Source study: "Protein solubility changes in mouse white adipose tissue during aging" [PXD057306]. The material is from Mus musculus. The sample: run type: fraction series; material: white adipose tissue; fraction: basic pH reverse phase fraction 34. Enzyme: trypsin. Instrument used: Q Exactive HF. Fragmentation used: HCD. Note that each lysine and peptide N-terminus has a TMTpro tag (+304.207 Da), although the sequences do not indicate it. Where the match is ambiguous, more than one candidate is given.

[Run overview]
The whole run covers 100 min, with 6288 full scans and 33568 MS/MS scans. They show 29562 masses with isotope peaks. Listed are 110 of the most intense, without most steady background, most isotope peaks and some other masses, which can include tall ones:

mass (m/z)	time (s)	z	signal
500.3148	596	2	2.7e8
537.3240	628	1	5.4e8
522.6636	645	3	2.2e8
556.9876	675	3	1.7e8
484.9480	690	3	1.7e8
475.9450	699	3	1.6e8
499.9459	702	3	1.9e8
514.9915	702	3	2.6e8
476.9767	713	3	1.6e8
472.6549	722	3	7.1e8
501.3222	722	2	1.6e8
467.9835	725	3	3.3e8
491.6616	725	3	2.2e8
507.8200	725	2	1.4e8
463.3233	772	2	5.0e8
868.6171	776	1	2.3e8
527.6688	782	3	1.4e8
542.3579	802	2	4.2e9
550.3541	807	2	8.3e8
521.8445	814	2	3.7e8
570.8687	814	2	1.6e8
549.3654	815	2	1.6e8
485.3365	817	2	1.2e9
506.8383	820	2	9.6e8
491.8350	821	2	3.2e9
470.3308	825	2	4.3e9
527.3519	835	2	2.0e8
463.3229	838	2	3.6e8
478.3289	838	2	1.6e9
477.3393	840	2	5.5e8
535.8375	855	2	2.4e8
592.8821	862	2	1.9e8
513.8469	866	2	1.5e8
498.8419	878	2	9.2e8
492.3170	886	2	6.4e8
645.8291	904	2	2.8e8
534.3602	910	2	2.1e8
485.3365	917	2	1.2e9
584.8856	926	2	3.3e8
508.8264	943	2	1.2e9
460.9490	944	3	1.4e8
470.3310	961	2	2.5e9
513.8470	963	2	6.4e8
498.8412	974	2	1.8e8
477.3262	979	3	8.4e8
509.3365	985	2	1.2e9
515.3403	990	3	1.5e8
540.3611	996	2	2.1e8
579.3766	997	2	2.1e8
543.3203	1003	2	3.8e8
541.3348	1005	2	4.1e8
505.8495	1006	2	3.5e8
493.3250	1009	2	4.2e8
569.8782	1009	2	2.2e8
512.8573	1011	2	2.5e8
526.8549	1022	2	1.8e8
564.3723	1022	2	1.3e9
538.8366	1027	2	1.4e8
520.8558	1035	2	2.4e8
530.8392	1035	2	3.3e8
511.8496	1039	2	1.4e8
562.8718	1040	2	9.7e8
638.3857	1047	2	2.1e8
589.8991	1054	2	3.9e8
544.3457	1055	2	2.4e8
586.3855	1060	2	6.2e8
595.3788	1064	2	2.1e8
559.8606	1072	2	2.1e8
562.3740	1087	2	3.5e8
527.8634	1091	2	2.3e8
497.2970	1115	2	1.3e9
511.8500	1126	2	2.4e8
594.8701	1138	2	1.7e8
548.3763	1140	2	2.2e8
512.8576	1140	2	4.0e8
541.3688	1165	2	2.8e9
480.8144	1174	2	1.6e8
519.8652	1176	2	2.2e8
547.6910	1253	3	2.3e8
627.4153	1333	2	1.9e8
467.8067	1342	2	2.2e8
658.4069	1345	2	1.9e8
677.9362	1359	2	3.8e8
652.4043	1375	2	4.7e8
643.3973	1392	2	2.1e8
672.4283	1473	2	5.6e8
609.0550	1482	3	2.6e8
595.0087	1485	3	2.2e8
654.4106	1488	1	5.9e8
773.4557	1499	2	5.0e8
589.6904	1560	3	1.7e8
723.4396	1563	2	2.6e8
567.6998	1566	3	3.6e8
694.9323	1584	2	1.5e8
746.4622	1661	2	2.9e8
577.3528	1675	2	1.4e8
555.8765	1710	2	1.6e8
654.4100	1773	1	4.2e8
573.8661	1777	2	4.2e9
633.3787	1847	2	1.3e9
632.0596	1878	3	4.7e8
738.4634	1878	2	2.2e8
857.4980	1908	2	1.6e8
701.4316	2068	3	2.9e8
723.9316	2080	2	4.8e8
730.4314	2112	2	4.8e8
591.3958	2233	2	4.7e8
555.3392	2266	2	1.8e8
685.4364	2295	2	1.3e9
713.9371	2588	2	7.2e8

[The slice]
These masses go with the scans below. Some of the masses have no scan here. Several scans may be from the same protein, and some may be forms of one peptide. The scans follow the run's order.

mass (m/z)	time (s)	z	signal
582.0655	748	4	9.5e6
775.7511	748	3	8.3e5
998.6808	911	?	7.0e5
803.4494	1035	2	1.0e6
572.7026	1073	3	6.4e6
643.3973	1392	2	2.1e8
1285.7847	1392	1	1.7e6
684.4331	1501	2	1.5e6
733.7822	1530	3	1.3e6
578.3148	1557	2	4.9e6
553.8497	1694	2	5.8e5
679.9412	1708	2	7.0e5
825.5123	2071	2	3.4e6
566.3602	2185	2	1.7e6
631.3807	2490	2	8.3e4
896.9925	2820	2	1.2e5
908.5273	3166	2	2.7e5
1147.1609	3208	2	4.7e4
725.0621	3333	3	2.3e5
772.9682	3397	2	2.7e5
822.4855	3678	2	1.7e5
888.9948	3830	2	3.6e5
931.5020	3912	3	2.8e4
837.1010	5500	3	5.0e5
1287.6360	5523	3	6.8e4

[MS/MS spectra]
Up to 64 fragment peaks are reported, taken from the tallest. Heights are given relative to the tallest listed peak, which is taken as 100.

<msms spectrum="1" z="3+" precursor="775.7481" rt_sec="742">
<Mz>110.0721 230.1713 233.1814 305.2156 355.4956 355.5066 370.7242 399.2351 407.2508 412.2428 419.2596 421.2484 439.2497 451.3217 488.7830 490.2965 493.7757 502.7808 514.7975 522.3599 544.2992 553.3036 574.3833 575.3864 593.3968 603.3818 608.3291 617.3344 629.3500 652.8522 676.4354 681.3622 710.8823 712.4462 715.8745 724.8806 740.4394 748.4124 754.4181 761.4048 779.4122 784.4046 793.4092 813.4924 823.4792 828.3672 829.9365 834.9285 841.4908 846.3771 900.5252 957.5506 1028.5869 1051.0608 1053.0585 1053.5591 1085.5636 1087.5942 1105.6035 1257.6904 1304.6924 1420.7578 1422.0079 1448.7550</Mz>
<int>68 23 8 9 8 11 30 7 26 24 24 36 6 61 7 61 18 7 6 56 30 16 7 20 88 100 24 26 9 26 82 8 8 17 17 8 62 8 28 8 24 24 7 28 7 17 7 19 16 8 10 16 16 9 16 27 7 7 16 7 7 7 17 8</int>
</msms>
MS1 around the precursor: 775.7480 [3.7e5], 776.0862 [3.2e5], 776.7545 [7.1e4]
ID: NAIHTYTQAGSHM(+15.99)AAK
Confidence in the match: 0.85
Lower-ranked matches: NAIHTYTQAGSH(+15.99)MAAK (prob. 0.05)
From: Catalase (Cat, P24270)
Ions assigned (first sequence): 451.3217 y1, 522.3599 y2, 593.3968 y3, 439.2497 y5^2+, 419.2596 b1, 490.2965 b2, 603.3818 b3, 740.4394 b4, 370.7242 b4^2+, 841.4908 b5, 421.2484 b5^2+, 502.7808 b6^2+, 1105.6035 b7, 553.3036 b7^2+, 617.3344 b8^2+, 1304.6924 b9, 652.8522 b9^2+, 681.3622 b10^2+, 1448.7550 b11, 724.8806 b11^2+, 793.4092 b12^2+, 676.4354 y4-CH4SO, 407.2508 y5-CH4SO^2+, 900.5252 y6-CH4SO, 957.5506 y7-CH4SO, 1028.5869 y8-CH4SO, 1257.6904 y10-CH4SO, 823.4792 b5-H2O, 412.2428 b5-H2O^2+, 493.7757 b6-H2O^2+, 1087.5942 b7-H2O, 544.2992 b7-H2O^2+, 608.3291 b8-H2O^2+, 715.8745 b11-H2O^2+, 784.4046 b12-H2O^2+, 575.3864 a3, 712.4462 a4, 813.4924 a5, 1420.7578 a11, 754.4181 p-CH4SO^3+, 110.0721 H immonium, 305.2156 whole tag

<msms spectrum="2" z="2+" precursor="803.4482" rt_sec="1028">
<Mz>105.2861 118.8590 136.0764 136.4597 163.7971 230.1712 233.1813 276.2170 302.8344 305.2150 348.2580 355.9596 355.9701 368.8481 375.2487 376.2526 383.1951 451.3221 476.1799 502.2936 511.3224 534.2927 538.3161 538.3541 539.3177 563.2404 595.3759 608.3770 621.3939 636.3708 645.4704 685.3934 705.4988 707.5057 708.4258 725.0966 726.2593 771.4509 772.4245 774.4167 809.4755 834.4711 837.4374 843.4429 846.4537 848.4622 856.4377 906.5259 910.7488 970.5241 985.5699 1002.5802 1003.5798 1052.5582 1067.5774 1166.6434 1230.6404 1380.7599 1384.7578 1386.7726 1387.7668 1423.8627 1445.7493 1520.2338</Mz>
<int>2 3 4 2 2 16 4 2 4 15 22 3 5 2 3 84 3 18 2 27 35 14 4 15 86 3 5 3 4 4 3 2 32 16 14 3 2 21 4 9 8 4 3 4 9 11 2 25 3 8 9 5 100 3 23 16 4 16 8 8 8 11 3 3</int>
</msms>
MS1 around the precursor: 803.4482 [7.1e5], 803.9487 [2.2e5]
ID: AYPPTSM(+15.99)SK
Confidence in the match: 0.99
From: NAD(P)H-hydrate epimerase (Naxe, Q8K4Z3)
Ions assigned: 451.3221 y1, 538.3541 y2, 685.3934 y3, 772.4245 y4, 970.5241 y6, 1067.5774 y7, 534.2927 y7^2+, 1230.6404 y8, 376.2526 b1, 539.3177 b2, 636.3708 b3, 834.4711 b5, 621.3939 y3-CH4SO, 708.4258 y4-CH4SO, 809.4755 y5-CH4SO, 856.4377 y5-NH3, 906.5259 y6-CH4SO, 1003.5798 y7-CH4SO, 502.2936 y7-CH4SO^2+, 1166.6434 y8-CH4SO, 348.2580 a1, 511.3224 a2, 608.3770 a3, 771.4509 p-CH4SO^2+, 383.1951 internal PPTS, 136.0764 Y immonium, 305.2150 whole tag

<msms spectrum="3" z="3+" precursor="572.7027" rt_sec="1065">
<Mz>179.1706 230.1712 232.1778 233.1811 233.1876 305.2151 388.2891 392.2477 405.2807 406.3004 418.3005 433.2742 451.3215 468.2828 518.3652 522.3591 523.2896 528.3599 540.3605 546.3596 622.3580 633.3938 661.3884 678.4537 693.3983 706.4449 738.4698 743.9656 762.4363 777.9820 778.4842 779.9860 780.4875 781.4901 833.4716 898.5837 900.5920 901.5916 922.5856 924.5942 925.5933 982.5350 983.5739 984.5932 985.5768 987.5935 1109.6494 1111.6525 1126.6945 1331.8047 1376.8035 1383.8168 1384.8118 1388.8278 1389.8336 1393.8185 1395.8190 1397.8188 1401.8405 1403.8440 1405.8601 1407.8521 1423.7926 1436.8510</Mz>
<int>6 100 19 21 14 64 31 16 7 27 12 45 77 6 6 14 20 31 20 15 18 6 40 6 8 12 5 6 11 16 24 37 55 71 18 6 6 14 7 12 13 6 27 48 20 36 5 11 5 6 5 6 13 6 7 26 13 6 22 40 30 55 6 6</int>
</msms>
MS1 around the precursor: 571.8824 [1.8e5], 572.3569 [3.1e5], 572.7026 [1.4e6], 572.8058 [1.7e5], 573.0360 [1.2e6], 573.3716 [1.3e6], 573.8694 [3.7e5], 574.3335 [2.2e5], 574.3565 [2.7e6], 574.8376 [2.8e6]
ID: QLDTAKK
Confidence in the match: 0.98
From: Peroxisomal bifunctional enzyme (Ehhadh, Q9DBM2)
Ions assigned: 451.3215 y1, 528.3599 y4^2+, 433.2742 b1, 546.3596 b2, 661.3884 b3, 762.4363 b4, 833.4716 b5, 633.3938 b6^2+, 405.2807 a1, 518.3652 a2, 305.2151 whole tag

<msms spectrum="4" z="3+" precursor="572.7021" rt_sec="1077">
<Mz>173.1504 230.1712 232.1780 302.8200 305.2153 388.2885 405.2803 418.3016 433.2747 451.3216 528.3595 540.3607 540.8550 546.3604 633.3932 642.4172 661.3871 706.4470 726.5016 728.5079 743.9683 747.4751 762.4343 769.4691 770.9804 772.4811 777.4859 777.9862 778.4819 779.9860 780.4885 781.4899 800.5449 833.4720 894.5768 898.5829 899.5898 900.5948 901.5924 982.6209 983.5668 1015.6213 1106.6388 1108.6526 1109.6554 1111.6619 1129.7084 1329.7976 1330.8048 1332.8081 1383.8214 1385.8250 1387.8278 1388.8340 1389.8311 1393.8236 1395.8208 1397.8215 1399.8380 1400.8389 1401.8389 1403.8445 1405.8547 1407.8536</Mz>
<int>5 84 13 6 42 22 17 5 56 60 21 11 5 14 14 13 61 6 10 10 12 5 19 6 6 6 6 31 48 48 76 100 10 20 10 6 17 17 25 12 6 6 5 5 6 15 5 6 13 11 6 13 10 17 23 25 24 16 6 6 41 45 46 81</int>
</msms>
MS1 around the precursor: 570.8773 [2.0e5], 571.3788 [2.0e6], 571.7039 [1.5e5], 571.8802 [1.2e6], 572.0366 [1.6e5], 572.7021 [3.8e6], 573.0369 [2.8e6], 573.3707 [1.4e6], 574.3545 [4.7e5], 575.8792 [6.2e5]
The same precursor as scan 3 and at about the same time. The peaks in common include that scan's b1, b2, b3, b4, b5, b6^2+, y1 and y4^2+.
ID: QLDTAKK
Confidence in the match: 0.99
From: Peroxisomal bifunctional enzyme (Ehhadh, Q9DBM2)
Ions assigned: 451.3216 y1, 528.3595 y4^2+, 642.4172 y6^2+, 433.2747 b1, 546.3604 b2, 661.3871 b3, 762.4343 b4, 833.4720 b5, 633.3932 b6^2+, 405.2803 a1, 305.2153 whole tag

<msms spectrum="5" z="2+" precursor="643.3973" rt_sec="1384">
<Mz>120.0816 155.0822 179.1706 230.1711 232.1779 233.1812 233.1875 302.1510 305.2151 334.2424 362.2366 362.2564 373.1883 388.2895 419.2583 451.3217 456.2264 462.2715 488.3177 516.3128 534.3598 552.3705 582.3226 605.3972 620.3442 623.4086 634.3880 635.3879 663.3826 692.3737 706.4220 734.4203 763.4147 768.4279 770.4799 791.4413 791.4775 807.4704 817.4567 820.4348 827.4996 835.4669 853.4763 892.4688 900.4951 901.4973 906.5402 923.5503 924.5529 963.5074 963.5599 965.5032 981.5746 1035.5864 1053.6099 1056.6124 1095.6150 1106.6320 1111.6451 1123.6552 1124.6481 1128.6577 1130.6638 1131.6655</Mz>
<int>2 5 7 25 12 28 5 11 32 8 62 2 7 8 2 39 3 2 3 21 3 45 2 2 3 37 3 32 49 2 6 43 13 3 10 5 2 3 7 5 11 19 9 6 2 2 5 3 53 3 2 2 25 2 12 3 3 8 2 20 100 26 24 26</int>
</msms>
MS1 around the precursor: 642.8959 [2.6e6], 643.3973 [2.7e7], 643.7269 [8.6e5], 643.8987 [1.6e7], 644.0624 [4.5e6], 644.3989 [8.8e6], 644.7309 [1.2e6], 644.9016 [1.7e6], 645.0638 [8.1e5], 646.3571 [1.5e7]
ID: GPGFATK
Confidence in the match: 0.99
From: Fibrillin-1 (Fbn1, Q61554)
Ions assigned: 451.3217 y1, 552.3705 y2, 623.4086 y3, 770.4799 y4, 827.4996 y5, 924.5529 y6, 362.2366 b1, 516.3128 b3, 663.3826 b4, 734.4203 b5, 835.4669 b6, 534.3598 y2-H2O, 605.3972 y3-H2O, 906.5402 y6-H2O, 817.4567 b6-H2O, 334.2424 a1, 488.3177 a3, 635.3879 a4, 706.4220 a5, 807.4704 a6, 634.3880 p-H2O^2+, 155.0822 internal PG, 302.1510 internal PGF, 373.1883 internal PGFA, 120.0816 F immonium, 305.2151 whole tag

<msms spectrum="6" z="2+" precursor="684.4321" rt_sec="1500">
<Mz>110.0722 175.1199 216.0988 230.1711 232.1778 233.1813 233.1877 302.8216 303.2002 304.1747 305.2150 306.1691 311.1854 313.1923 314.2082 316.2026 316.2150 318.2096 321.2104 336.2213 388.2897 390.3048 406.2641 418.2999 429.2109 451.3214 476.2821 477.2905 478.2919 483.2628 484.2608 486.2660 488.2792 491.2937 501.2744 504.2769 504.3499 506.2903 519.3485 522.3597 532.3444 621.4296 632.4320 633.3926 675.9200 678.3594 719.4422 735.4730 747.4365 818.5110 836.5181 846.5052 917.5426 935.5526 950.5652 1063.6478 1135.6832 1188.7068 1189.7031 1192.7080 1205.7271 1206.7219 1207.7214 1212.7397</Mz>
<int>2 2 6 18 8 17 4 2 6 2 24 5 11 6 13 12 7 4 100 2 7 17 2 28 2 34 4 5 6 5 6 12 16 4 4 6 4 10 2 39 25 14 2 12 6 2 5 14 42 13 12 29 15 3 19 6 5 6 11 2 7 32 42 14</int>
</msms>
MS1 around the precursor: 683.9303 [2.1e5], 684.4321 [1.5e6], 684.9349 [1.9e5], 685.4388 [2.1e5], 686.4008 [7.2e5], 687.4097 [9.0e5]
ID: LNTNVAK
Confidence in the match: 0.99
From: Alkaline phosphatase, tissue-nonspecific isozyme (Alpl, P09242)
Ions assigned: 451.3214 y1, 522.3597 y2, 621.4296 y3, 735.4730 y4, 836.5181 y5, 950.5652 y6, 418.2999 b1, 532.3444 b2, 633.3926 b3, 747.4365 b4, 846.5052 b5, 917.5426 b6, 818.5110 y5-H2O, 390.3048 a1, 504.3499 a2, 719.4422 a4, 675.9200 p-NH3^2+, 216.0988 internal NT, 429.2109 internal NTNV, 305.2150 whole tag

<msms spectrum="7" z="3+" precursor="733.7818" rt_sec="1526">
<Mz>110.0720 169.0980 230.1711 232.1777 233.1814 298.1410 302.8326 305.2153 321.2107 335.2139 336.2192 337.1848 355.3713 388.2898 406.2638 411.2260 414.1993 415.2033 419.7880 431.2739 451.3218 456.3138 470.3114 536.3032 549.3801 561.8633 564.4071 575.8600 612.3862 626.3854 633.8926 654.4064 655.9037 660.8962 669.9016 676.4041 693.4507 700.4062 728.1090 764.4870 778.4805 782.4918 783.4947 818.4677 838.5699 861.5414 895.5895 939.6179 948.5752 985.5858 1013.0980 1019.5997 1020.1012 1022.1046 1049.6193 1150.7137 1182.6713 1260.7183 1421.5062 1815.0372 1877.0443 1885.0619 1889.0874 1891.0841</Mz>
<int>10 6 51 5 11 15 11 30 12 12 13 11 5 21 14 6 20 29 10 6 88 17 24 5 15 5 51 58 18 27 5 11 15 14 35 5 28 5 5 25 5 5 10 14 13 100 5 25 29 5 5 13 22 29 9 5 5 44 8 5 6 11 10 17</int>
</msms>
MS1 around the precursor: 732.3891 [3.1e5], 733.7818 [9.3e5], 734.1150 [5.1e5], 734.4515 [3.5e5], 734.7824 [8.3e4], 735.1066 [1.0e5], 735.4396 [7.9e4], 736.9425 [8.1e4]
ID: TKTPNTSPAELK
Confidence in the match: 0.99
From: Vitamin D-binding protein (Gc, P21614)
Ions assigned: 451.3218 y1, 564.4071 y2, 693.4507 y3, 764.4870 y4, 861.5414 y5, 431.2739 y5^2+, 948.5752 y6, 1049.6193 y7, 1260.7183 y9, 406.2638 b1, 838.5699 b2, 419.7880 b2^2+, 939.6179 b3, 470.3114 b3^2+, 1150.7137 b5, 575.8600 b5^2+, 626.3854 b6^2+, 669.9016 b7^2+, 818.4677 b10^2+, 660.8962 b7-H2O^2+, 728.1090 p-NH3^3+, 169.0980 internal PA, 298.1410 internal PAE, 411.2260 internal PAEL, 414.1993 internal TPNT, 305.2153 whole tag

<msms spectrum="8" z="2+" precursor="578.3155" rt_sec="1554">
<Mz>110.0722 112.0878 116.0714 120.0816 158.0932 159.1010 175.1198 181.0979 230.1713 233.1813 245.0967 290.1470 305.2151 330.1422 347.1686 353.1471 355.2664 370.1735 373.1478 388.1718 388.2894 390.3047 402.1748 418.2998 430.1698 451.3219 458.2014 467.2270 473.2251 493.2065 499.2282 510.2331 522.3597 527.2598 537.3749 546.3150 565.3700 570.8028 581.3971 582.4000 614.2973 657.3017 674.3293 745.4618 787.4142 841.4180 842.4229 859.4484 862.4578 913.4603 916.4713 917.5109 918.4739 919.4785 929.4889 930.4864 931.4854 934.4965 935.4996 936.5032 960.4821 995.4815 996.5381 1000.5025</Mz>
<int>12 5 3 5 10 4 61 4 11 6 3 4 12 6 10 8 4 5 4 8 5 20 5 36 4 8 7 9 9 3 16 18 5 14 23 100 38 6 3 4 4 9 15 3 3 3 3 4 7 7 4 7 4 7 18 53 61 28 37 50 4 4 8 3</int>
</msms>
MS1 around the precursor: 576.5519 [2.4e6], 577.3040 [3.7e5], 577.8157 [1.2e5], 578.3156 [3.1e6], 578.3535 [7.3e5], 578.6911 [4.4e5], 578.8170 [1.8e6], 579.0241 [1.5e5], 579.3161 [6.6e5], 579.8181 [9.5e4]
ID: IFPM(+15.99)GDR
Confidence in the match: 0.65
From: Proteasome subunit beta type-3 (Psmb3, Q9R1P1), if the peptide is right
Ions assigned: 175.1198 y1, 290.1470 y2, 347.1686 y3, 418.2998 b1, 565.3700 b2, 158.0932 y1-NH3, 330.1422 y3-NH3, 527.2598 y5-CH4SO, 674.3293 y6-CH4SO, 745.4618 b4-CH4SO, 917.5109 b6-CH4SO, 390.3047 a1, 537.3749 a2, 546.3150 p-CH4SO^2+, 112.0878 R-NH3 immonium, 120.0816 F immonium, 305.2151 whole tag

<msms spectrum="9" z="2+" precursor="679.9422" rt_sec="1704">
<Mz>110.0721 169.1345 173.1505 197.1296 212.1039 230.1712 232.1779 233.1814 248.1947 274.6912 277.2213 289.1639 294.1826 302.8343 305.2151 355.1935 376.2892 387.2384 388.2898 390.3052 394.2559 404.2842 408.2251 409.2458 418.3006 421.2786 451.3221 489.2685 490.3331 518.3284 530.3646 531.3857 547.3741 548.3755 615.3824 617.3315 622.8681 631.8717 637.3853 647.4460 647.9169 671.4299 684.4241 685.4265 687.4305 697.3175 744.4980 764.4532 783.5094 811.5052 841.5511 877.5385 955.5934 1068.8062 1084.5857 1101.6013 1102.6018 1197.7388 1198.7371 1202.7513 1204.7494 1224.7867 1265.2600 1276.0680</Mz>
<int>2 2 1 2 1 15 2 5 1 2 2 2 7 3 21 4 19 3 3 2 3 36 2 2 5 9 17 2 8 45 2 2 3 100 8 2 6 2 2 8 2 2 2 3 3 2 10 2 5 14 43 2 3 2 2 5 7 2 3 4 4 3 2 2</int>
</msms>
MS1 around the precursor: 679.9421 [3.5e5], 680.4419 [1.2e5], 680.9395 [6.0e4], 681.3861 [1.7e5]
ID: VNPPVPK
Confidence in the match: 0.99
From: Nuclear pore complex protein Nup214 (Nup214, Q80U93)
Ions assigned: 451.3221 y1, 548.3755 y2, 647.4460 y3, 744.4980 y4, 841.5511 y5, 421.2786 y5^2+, 955.5934 y6, 404.2842 b1, 518.3284 b2, 615.3824 b3, 811.5052 b5, 530.3646 y2-H2O, 376.2892 a1, 490.3331 a2, 783.5094 a5, 671.4299 p-NH3^2+, 169.1345 internal PV-CO, 197.1296 internal PV, 212.1039 internal NP, 294.1826 internal PPV, 408.2251 internal NPPV, 305.2151 whole tag

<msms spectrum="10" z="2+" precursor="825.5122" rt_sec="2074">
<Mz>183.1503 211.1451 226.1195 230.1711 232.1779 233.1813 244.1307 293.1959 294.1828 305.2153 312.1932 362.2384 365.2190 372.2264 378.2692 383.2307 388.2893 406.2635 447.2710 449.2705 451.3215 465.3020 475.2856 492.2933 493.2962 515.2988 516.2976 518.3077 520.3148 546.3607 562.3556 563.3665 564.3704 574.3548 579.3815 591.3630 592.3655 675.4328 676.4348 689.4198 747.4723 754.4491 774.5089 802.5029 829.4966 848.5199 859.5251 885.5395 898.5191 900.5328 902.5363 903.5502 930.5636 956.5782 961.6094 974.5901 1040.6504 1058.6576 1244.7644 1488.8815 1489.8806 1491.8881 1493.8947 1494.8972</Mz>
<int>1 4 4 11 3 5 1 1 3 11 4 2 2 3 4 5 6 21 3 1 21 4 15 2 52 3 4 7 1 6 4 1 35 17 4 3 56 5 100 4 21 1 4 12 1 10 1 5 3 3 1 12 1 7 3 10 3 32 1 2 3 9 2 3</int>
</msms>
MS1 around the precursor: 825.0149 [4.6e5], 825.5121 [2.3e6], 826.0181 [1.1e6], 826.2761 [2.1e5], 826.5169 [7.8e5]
ID: TSVPLTAPQK
Confidence in the match: 0.99
From: Ganglioside GM2 activator (Gm2a, Q60648)
Ions assigned: 451.3215 y1, 579.3815 y2, 676.4348 y3, 747.4723 y4, 848.5199 y5, 961.6094 y6, 1058.6576 y7, 1244.7644 y9, 406.2635 b1, 493.2962 b2, 592.3655 b3, 689.4198 b4, 802.5029 b5, 903.5502 b6, 974.5901 b7, 562.3556 y2-NH3, 1040.6504 y7-H2O, 475.2856 b2-H2O, 574.3548 b3-H2O, 885.5395 b6-H2O, 956.5782 b7-H2O, 378.2692 a1, 465.3020 a2, 564.3704 a3, 774.5089 a5, 183.1503 internal PL-CO, 211.1451 internal PL, 226.1195 internal PQ, 294.1828 internal PLT-H2O, 312.1932 internal PLT, 383.2307 internal PLTA, 305.2153 whole tag

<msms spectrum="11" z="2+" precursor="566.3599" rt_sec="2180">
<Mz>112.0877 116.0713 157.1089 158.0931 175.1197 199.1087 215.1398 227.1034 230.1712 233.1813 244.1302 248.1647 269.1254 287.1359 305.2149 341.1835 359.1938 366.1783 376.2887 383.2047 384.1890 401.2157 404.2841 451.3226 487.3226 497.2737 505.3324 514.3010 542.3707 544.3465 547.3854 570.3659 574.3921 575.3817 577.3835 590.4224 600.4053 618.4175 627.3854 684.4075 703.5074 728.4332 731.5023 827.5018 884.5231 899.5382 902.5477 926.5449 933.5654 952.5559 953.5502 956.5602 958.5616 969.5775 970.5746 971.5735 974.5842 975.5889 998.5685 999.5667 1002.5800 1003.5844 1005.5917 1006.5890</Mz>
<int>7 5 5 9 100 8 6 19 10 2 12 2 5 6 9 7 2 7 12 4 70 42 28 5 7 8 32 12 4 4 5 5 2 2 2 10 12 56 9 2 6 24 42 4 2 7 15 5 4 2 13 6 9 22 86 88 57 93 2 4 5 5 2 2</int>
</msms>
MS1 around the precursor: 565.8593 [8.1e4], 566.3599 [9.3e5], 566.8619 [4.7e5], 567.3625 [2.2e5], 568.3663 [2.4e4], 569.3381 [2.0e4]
ID: VTLLPER
Confidence in the match: 0.95
From: Protein Niban 1 (Niban1, Q3UW53)
Ions assigned: 175.1197 y1, 401.2157 y3, 514.3010 y4, 627.3854 y5, 728.4332 y6, 404.2841 b1, 505.3324 b2, 618.4175 b3, 731.5023 b4, 157.1089 y1-H2O, 158.0931 y1-NH3, 287.1359 y2-NH3, 383.2047 y3-H2O, 384.1890 y3-NH3, 497.2737 y4-NH3, 487.3226 b2-H2O, 600.4053 b3-H2O, 376.2887 a1, 590.4224 a3, 703.5074 a4, 199.1087 internal PE-CO, 215.1398 internal TL, 227.1034 internal PE, 112.0877 R-NH3 immonium, 305.2149 whole tag

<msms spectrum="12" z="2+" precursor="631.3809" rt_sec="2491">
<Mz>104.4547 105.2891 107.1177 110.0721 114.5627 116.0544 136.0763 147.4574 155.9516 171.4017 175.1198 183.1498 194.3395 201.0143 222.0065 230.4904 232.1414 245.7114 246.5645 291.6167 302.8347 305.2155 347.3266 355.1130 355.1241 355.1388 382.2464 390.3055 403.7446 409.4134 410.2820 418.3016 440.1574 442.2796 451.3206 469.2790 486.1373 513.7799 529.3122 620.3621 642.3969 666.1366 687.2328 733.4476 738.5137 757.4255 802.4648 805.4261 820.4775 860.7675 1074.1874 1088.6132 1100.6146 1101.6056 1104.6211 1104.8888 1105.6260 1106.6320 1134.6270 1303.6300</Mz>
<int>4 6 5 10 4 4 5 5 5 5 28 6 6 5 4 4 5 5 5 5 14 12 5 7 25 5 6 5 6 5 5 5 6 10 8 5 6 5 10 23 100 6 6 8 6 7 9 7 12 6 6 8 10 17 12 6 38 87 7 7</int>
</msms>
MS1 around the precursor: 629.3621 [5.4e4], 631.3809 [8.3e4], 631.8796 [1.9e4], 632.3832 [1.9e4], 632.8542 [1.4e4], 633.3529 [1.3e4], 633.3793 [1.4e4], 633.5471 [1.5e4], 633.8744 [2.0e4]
ID: LSDISPIGR
Confidence in the match: 0.99
From: Kinesin-like protein KIF1B (Kif1b, Q60575)
Ions assigned: 175.1198 y1, 232.1414 y2, 442.2796 y4, 529.3122 y5, 642.3969 y6, 757.4255 y7, 418.3016 b1, 620.3621 b3, 733.4476 b4, 820.4775 b5, 802.4648 b5-H2O, 390.3055 a1, 305.2155 whole tag

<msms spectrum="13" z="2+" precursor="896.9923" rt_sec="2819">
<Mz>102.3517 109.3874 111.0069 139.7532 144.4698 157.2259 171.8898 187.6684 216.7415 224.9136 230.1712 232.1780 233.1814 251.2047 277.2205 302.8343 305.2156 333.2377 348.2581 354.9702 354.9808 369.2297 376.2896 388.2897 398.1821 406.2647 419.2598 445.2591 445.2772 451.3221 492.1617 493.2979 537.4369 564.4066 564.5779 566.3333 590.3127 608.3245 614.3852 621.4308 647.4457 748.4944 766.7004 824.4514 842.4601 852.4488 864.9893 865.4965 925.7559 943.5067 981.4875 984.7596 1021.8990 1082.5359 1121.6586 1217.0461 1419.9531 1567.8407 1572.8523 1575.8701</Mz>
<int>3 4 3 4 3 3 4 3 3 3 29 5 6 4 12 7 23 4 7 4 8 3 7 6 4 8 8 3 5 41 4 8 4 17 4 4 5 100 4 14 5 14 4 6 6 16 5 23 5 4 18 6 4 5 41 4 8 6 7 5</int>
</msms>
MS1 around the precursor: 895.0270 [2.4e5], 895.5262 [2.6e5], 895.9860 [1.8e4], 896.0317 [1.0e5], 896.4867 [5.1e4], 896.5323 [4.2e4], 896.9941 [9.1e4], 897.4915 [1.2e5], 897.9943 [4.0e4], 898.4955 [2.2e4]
ID: TSDPFETM(+15.99)LK
Confidence in the match: 0.99
From: Cytochrome P450 20A1 (Cyp20a1, Q8BKE6)
Ions assigned: 451.3221 y1, 564.4066 y2, 406.2647 b1, 493.2979 b2, 608.3245 b3, 852.4488 b5, 981.4875 b6, 1082.5359 b7, 647.4457 y3-CH4SO, 748.4944 y4-CH4SO, 1121.6586 y7-CH4SO, 590.3127 b3-H2O, 824.4514 a5, 864.9893 p-CH4SO^2+, 305.2156 whole tag

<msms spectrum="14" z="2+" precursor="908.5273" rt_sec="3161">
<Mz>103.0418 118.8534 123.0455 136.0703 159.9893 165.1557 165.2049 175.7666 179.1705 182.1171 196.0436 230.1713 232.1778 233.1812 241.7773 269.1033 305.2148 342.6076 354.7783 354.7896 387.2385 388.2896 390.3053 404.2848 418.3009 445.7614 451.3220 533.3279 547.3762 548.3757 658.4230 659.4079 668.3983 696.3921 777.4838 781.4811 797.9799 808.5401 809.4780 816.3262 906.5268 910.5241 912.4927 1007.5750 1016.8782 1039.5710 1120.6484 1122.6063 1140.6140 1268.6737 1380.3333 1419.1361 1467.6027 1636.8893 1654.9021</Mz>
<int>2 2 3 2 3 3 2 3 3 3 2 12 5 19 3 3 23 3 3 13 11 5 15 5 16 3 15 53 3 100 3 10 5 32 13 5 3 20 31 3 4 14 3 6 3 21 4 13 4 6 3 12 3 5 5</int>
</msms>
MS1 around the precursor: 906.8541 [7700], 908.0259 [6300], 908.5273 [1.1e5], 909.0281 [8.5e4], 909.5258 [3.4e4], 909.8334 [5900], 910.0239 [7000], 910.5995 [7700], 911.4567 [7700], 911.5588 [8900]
ID: LDYLTETQPK
Confidence in the match: 0.99
From: Myocardial zonula adherens protein (Myzap, Q3UIJ9)
Ions assigned: 451.3220 y1, 548.3757 y2, 777.4838 y4, 906.5268 y5, 1007.5750 y6, 418.3009 b1, 533.3279 b2, 696.3921 b3, 809.4780 b4, 910.5241 b5, 1039.5710 b6, 1140.6140 b7, 1268.6737 b8, 658.4230 y3-H2O, 659.4079 y3-NH3, 1122.6063 b7-H2O, 390.3053 a1, 668.3983 a3, 781.4811 a4, 305.2148 whole tag

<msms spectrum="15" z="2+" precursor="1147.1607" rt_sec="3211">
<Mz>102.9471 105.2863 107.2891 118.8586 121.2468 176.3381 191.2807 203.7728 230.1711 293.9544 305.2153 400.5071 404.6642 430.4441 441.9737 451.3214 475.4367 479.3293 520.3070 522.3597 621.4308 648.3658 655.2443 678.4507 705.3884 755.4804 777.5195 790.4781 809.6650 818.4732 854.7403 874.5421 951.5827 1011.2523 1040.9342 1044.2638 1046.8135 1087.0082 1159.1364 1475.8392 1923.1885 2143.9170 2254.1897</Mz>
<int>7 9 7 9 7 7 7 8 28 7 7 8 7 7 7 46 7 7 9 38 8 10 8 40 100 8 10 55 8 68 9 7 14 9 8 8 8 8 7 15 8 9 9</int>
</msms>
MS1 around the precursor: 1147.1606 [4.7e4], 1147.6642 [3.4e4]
ID: TNQGIPELNASSVGVAK
Confidence in the match: 0.99
From: Phosphorylase b kinase regulatory subunit alpha, liver isoform (Phka2, Q8BWJ3)
Ions assigned: 451.3214 y1, 522.3597 y2, 621.4308 y3, 678.4507 y4, 777.5195 y5, 951.5827 y7, 1475.8392 y12, 520.3070 b2, 648.3658 b3, 705.3884 b4, 818.4732 b5, 790.4781 a5, 305.2153 whole tag

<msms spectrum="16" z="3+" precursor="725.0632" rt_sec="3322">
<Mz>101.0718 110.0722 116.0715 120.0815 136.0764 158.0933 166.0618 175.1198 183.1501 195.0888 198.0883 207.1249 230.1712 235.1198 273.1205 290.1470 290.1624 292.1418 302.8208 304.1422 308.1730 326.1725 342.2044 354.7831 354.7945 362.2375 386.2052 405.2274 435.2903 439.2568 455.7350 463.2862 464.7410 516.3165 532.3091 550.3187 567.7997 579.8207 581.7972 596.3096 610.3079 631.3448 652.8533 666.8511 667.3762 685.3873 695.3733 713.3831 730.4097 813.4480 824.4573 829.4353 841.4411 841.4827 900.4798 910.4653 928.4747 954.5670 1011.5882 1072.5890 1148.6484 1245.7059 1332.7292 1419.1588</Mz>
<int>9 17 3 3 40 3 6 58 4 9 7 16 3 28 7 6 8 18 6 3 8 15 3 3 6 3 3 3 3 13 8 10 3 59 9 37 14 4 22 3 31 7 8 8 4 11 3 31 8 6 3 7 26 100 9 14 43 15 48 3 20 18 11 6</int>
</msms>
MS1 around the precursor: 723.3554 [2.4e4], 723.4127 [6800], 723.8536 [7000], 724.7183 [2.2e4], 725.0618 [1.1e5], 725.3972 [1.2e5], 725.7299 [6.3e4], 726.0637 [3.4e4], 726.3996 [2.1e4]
ID: GTSYQSPHGIPIDLLDR
Confidence in the match: 0.99
From: RuvB-like 2 (Ruvbl2, Q9WTM5)
Ions assigned: 175.1198 y1, 290.1470 y2, 516.3165 y4, 631.3448 y5, 841.4827 y7, 954.5670 y8, 1011.5882 y9, 1148.6484 y10, 1245.7059 y11, 1332.7292 y12, 362.2375 b1, 463.2862 b2, 550.3187 b3, 713.3831 b4, 841.4411 b5, 928.4747 b6, 581.7972 b8^2+, 610.3079 b9^2+, 666.8511 b10^2+, 829.4353 b13^2+, 158.0933 y1-NH3, 273.1205 y2-NH3, 386.2052 y3-NH3, 824.4573 y7-NH3, 532.3091 b3-H2O, 695.3733 b4-H2O, 910.4653 b6-H2O, 435.2903 a2, 685.3873 a4, 813.4480 a5, 900.4798 a6, 195.0888 internal HG, 207.1249 internal PH-CO, 235.1198 internal PH, 292.1418 internal PHG, 308.1730 internal HGI, 326.1725 internal PID, 342.2044 internal IDL, 405.2274 internal PHGI, 439.2568 internal IPID, 101.0718 Q immonium, 110.0722 H immonium, 136.0764 Y immonium

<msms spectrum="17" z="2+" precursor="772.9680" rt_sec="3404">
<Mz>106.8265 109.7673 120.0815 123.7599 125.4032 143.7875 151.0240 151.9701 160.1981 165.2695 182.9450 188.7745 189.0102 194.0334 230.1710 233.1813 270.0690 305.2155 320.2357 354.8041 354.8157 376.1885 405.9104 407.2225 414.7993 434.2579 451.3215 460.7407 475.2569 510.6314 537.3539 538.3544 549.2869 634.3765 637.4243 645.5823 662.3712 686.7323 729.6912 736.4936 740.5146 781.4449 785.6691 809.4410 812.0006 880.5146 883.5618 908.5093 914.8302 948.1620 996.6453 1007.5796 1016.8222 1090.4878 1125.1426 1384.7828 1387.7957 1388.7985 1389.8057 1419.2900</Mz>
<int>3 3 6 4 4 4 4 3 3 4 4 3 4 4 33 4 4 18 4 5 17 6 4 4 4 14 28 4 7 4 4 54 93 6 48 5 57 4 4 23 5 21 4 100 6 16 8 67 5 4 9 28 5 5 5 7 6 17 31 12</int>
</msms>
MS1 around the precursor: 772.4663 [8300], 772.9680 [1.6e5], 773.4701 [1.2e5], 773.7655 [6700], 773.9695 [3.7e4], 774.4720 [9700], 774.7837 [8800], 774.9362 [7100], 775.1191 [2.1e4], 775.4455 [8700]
ID: EDLFVVSK
Confidence in the match: 0.99
From: 1,5-anhydro-D-fructose reductase (Akr1e2, Q9DCT1)
Ions assigned: 451.3215 y1, 538.3544 y2, 637.4243 y3, 736.4936 y4, 883.5618 y5, 996.6453 y6, 434.2579 b1, 549.2869 b2, 662.3712 b3, 809.4410 b4, 908.5093 b5, 1007.5796 b6, 634.3765 a3, 781.4449 a4, 880.5146 a5, 376.1885 internal DLF, 475.2569 internal DLFV, 120.0815 F immonium, 305.2155 whole tag

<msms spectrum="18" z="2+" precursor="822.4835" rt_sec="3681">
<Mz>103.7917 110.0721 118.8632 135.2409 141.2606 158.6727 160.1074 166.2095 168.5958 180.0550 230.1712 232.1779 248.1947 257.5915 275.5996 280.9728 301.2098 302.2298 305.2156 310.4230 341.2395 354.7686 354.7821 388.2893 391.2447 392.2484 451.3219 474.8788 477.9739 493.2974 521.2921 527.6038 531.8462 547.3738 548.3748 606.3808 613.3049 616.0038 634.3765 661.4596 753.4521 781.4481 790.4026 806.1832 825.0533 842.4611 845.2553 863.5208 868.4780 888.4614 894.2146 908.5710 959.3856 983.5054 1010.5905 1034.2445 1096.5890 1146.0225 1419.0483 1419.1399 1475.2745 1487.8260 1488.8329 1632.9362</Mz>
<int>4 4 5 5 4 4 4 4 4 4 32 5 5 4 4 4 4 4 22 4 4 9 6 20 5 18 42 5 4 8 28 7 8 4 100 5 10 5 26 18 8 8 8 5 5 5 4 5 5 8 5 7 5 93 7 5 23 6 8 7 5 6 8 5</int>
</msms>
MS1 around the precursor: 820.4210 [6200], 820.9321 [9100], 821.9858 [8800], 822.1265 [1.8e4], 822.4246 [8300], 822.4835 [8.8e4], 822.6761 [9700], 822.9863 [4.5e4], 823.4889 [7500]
ID: SELFSDLPK
Confidence in the match: 0.99
From: Probable arginine--tRNA ligase, mitochondrial (Rars2, Q3U186)
Ions assigned: 451.3219 y1, 548.3748 y2, 661.4596 y3, 863.5208 y5, 1010.5905 y6, 392.2484 b1, 521.2921 b2, 634.3765 b3, 781.4481 b4, 868.4780 b5, 983.5054 b6, 1096.5890 b7, 493.2974 a2, 606.3808 a3, 753.4521 a4, 305.2156 whole tag

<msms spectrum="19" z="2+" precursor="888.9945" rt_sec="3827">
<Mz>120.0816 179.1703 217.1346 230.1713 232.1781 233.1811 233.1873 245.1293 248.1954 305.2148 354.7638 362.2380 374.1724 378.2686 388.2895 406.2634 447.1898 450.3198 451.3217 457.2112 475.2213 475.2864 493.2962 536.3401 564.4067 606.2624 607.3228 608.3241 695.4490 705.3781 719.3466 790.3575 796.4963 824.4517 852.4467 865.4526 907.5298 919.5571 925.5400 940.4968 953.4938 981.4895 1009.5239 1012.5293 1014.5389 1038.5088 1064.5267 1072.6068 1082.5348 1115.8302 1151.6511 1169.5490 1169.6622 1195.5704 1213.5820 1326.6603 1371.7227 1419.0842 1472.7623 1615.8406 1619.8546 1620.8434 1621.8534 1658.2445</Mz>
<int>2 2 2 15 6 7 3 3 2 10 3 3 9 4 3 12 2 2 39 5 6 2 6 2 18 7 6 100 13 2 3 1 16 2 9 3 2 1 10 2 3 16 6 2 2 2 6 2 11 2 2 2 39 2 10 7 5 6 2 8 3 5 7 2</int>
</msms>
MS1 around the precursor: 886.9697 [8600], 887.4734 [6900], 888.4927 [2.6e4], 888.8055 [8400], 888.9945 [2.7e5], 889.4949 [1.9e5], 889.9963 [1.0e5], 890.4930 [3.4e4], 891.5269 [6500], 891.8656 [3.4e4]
Compared with scan 13, this peptide measures about 16.00 Da lighter. Recurring here: that scan's b1, b2, b3, b5, b6, b7, y1 and y2.
ID: TSDPFETMLK
Confidence in the match: 0.99
From: Cytochrome P450 20A1 (Cyp20a1, Q8BKE6)
Ions assigned: 451.3217 y1, 564.4067 y2, 695.4490 y3, 796.4963 y4, 925.5400 y5, 1072.6068 y6, 1169.6622 y7, 1371.7227 y9, 406.2634 b1, 493.2962 b2, 608.3241 b3, 705.3781 b4, 852.4467 b5, 981.4895 b6, 1082.5348 b7, 1213.5820 b8, 1326.6603 b9, 907.5298 y5-H2O, 1151.6511 y7-H2O, 475.2864 b2-H2O, 1064.5267 b7-H2O, 1195.5704 b8-H2O, 378.2686 a1, 824.4517 a5, 953.4938 a6, 217.1346 internal PF-CO, 245.1293 internal PF, 374.1724 internal PFE, 447.1898 internal SDPF, 475.2213 internal PFET, 606.2624 internal PFETM, 719.3466 internal PFETML, 120.0816 F immonium, 305.2148 whole tag

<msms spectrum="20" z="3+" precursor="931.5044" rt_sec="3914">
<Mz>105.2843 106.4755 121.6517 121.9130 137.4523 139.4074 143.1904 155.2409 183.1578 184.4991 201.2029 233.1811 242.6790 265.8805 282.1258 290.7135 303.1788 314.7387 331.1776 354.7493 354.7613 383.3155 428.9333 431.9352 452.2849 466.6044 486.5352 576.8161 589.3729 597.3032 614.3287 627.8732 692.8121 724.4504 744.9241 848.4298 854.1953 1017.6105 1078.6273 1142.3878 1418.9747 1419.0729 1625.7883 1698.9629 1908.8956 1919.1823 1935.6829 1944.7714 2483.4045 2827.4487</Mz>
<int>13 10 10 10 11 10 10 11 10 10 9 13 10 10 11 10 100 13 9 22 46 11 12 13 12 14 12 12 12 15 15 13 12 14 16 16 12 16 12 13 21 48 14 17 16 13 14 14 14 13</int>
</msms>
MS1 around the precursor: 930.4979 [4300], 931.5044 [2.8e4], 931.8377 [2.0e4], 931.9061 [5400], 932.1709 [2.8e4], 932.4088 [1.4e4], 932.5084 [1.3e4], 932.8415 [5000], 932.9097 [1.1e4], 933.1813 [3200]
ID: FKPGESSFVEEVAYPVDQR
Confidence in the match: 0.90
From: A-kinase anchor protein 3 (Akap3, O88987)
Ions assigned: 303.1788 y2, 614.3287 y5, 848.4298 y7, 1625.7883 y14, 1908.8956 y17, 452.2849 b1, 627.8732 b6^2+, 744.9241 b8^2+, 597.3032 y5-NH3

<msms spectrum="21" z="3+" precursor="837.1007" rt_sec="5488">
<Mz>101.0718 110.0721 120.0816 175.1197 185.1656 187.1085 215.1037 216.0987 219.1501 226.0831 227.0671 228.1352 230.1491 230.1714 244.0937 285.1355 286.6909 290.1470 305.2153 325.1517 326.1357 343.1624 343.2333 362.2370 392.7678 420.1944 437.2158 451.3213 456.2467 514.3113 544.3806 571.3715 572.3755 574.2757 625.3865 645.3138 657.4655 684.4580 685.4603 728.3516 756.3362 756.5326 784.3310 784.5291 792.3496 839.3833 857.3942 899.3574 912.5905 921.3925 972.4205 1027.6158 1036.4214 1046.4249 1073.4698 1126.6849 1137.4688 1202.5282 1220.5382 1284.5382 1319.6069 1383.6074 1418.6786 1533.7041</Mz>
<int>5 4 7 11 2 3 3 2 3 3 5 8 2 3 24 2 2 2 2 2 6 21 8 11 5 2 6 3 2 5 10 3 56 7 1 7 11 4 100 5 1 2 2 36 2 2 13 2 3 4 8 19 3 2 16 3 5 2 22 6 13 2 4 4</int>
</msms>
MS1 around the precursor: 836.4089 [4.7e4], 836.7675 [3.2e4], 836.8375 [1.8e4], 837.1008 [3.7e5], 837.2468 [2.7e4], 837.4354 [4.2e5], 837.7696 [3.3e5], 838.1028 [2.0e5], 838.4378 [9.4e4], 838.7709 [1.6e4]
ID: GPLLVQDVVFTDEM(+15.99)AHFDR
Confidence in the match: 0.99
From: Catalase (Cat, P24270)
Ions assigned: 175.1197 y1, 290.1470 y2, 437.2158 y3, 574.2757 y4, 645.3138 y5, 792.3496 y6, 921.3925 y7, 1036.4214 y8, 1137.4688 y9, 1284.5382 y10, 1383.6074 y11, 362.2370 b1, 572.3755 b3, 685.4603 b4, 784.5291 b5, 912.5905 b6, 1027.6158 b7, 1126.6849 b8, 420.1944 y3-NH3, 728.3516 y6-CH4SO, 857.3942 y7-CH4SO, 972.4205 y8-CH4SO, 1073.4698 y9-CH4SO, 1220.5382 y10-CH4SO, 1319.6069 y11-CH4SO, 1418.6786 y12-CH4SO, 1533.7041 y13-CH4SO, 544.3806 a3, 657.4655 a4, 756.5326 a5, 187.1085 internal DV-CO, 215.1037 internal DV, 216.0987 internal QD-CO, 228.1352 internal VQ, 244.0937 internal QD, 285.1355 internal HF, 343.1624 internal VQD, 456.2467 internal LVQD, 101.0718 Q immonium, 110.0721 H immonium, 120.0816 F immonium, 305.2153 whole tag

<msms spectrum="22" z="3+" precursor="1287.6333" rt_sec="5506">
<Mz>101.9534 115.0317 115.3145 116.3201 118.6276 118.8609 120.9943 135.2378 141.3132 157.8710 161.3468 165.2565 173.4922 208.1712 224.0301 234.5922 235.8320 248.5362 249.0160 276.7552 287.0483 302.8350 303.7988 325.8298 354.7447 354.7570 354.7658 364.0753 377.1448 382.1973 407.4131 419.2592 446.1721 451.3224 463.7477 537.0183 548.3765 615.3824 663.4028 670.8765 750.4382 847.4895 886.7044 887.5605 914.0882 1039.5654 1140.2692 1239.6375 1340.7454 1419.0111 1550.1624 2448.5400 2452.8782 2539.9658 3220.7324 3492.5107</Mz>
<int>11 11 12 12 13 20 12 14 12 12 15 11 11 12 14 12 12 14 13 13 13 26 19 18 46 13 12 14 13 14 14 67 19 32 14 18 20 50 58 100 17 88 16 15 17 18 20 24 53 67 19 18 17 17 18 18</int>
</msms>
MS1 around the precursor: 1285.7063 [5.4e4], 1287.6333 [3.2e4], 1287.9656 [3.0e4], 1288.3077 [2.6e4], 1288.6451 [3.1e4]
ID: NPVNYFAEVEQM(+15.99)AFDPSNM(+15.99)PPGIEPSPDK
Confidence in the match: 0.90
From: Catalase (Cat, P24270)
Ions assigned: 451.3224 y1, 663.4028 y3, 750.4382 y4, 847.4895 y5, 1340.7454 y10, 670.8765 y10^2+, 419.2592 b1, 615.3824 b3, 1039.5654 b6, 1239.6375 b8, 446.1721 internal PSNM(+15.99)

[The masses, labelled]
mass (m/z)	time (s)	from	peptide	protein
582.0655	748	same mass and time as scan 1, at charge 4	NAIHTYTQAGSHM(+15.99)AAK (site uncertain)	Cat
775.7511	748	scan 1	NAIHTYTQAGSHM(+15.99)AAK (site uncertain)	Cat
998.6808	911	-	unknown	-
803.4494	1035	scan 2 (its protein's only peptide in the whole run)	AYPPTSM(+15.99)SK	Naxe (rests on one peptide)
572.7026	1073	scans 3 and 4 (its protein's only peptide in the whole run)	QLDTAKK	Ehhadh (rests on one peptide)
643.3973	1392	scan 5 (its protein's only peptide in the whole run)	GPGFATK	Fbn1 (rests on one peptide)
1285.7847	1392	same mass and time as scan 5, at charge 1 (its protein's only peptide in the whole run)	GPGFATK	Fbn1 (rests on one peptide)
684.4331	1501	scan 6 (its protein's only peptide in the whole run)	LNTNVAK	Alpl (rests on one peptide)
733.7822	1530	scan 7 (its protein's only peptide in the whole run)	TKTPNTSPAELK	Gc (rests on one peptide)
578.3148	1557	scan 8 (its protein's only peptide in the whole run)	IFPM(+15.99)GDR (uncertain)	Psmb3, if the peptide is right (rests on one peptide)
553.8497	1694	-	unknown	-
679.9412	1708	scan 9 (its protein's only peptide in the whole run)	VNPPVPK	Nup214 (rests on one peptide)
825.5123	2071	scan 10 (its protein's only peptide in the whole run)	TSVPLTAPQK	Gm2a (rests on one peptide)
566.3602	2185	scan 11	VTLLPER	Niban1
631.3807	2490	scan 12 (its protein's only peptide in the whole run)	LSDISPIGR	Kif1b (rests on one peptide)
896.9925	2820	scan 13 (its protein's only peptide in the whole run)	TSDPFETM(+15.99)LK	Cyp20a1 (rests on one peptide)
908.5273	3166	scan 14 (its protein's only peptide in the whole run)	LDYLTETQPK	Myzap (rests on one peptide)
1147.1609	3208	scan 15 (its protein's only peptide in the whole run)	TNQGIPELNASSVGVAK	Phka2 (rests on one peptide)
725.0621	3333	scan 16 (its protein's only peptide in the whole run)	GTSYQSPHGIPIDLLDR	Ruvbl2 (rests on one peptide)
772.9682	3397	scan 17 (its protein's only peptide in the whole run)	EDLFVVSK	Akr1e2 (rests on one peptide)
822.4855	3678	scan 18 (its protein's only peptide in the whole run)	SELFSDLPK	Rars2 (rests on one peptide)
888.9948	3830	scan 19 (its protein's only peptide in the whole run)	TSDPFETMLK	Cyp20a1 (rests on one peptide)
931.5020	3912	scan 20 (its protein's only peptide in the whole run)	FKPGESSFVEEVAYPVDQR	Akap3 (rests on one peptide)
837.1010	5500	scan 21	GPLLVQDVVFTDEM(+15.99)AHFDR	Cat
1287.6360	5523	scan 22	NPVNYFAEVEQM(+15.99)AFDPSNM(+15.99)PPGIEPSPDK	Cat

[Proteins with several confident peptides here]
- Scans 1, 21 and 22: 3 peptides of Catalase (Cat, P24270). These scans cover residues 48-66, 321-349 and 507-522 of its 527 residues.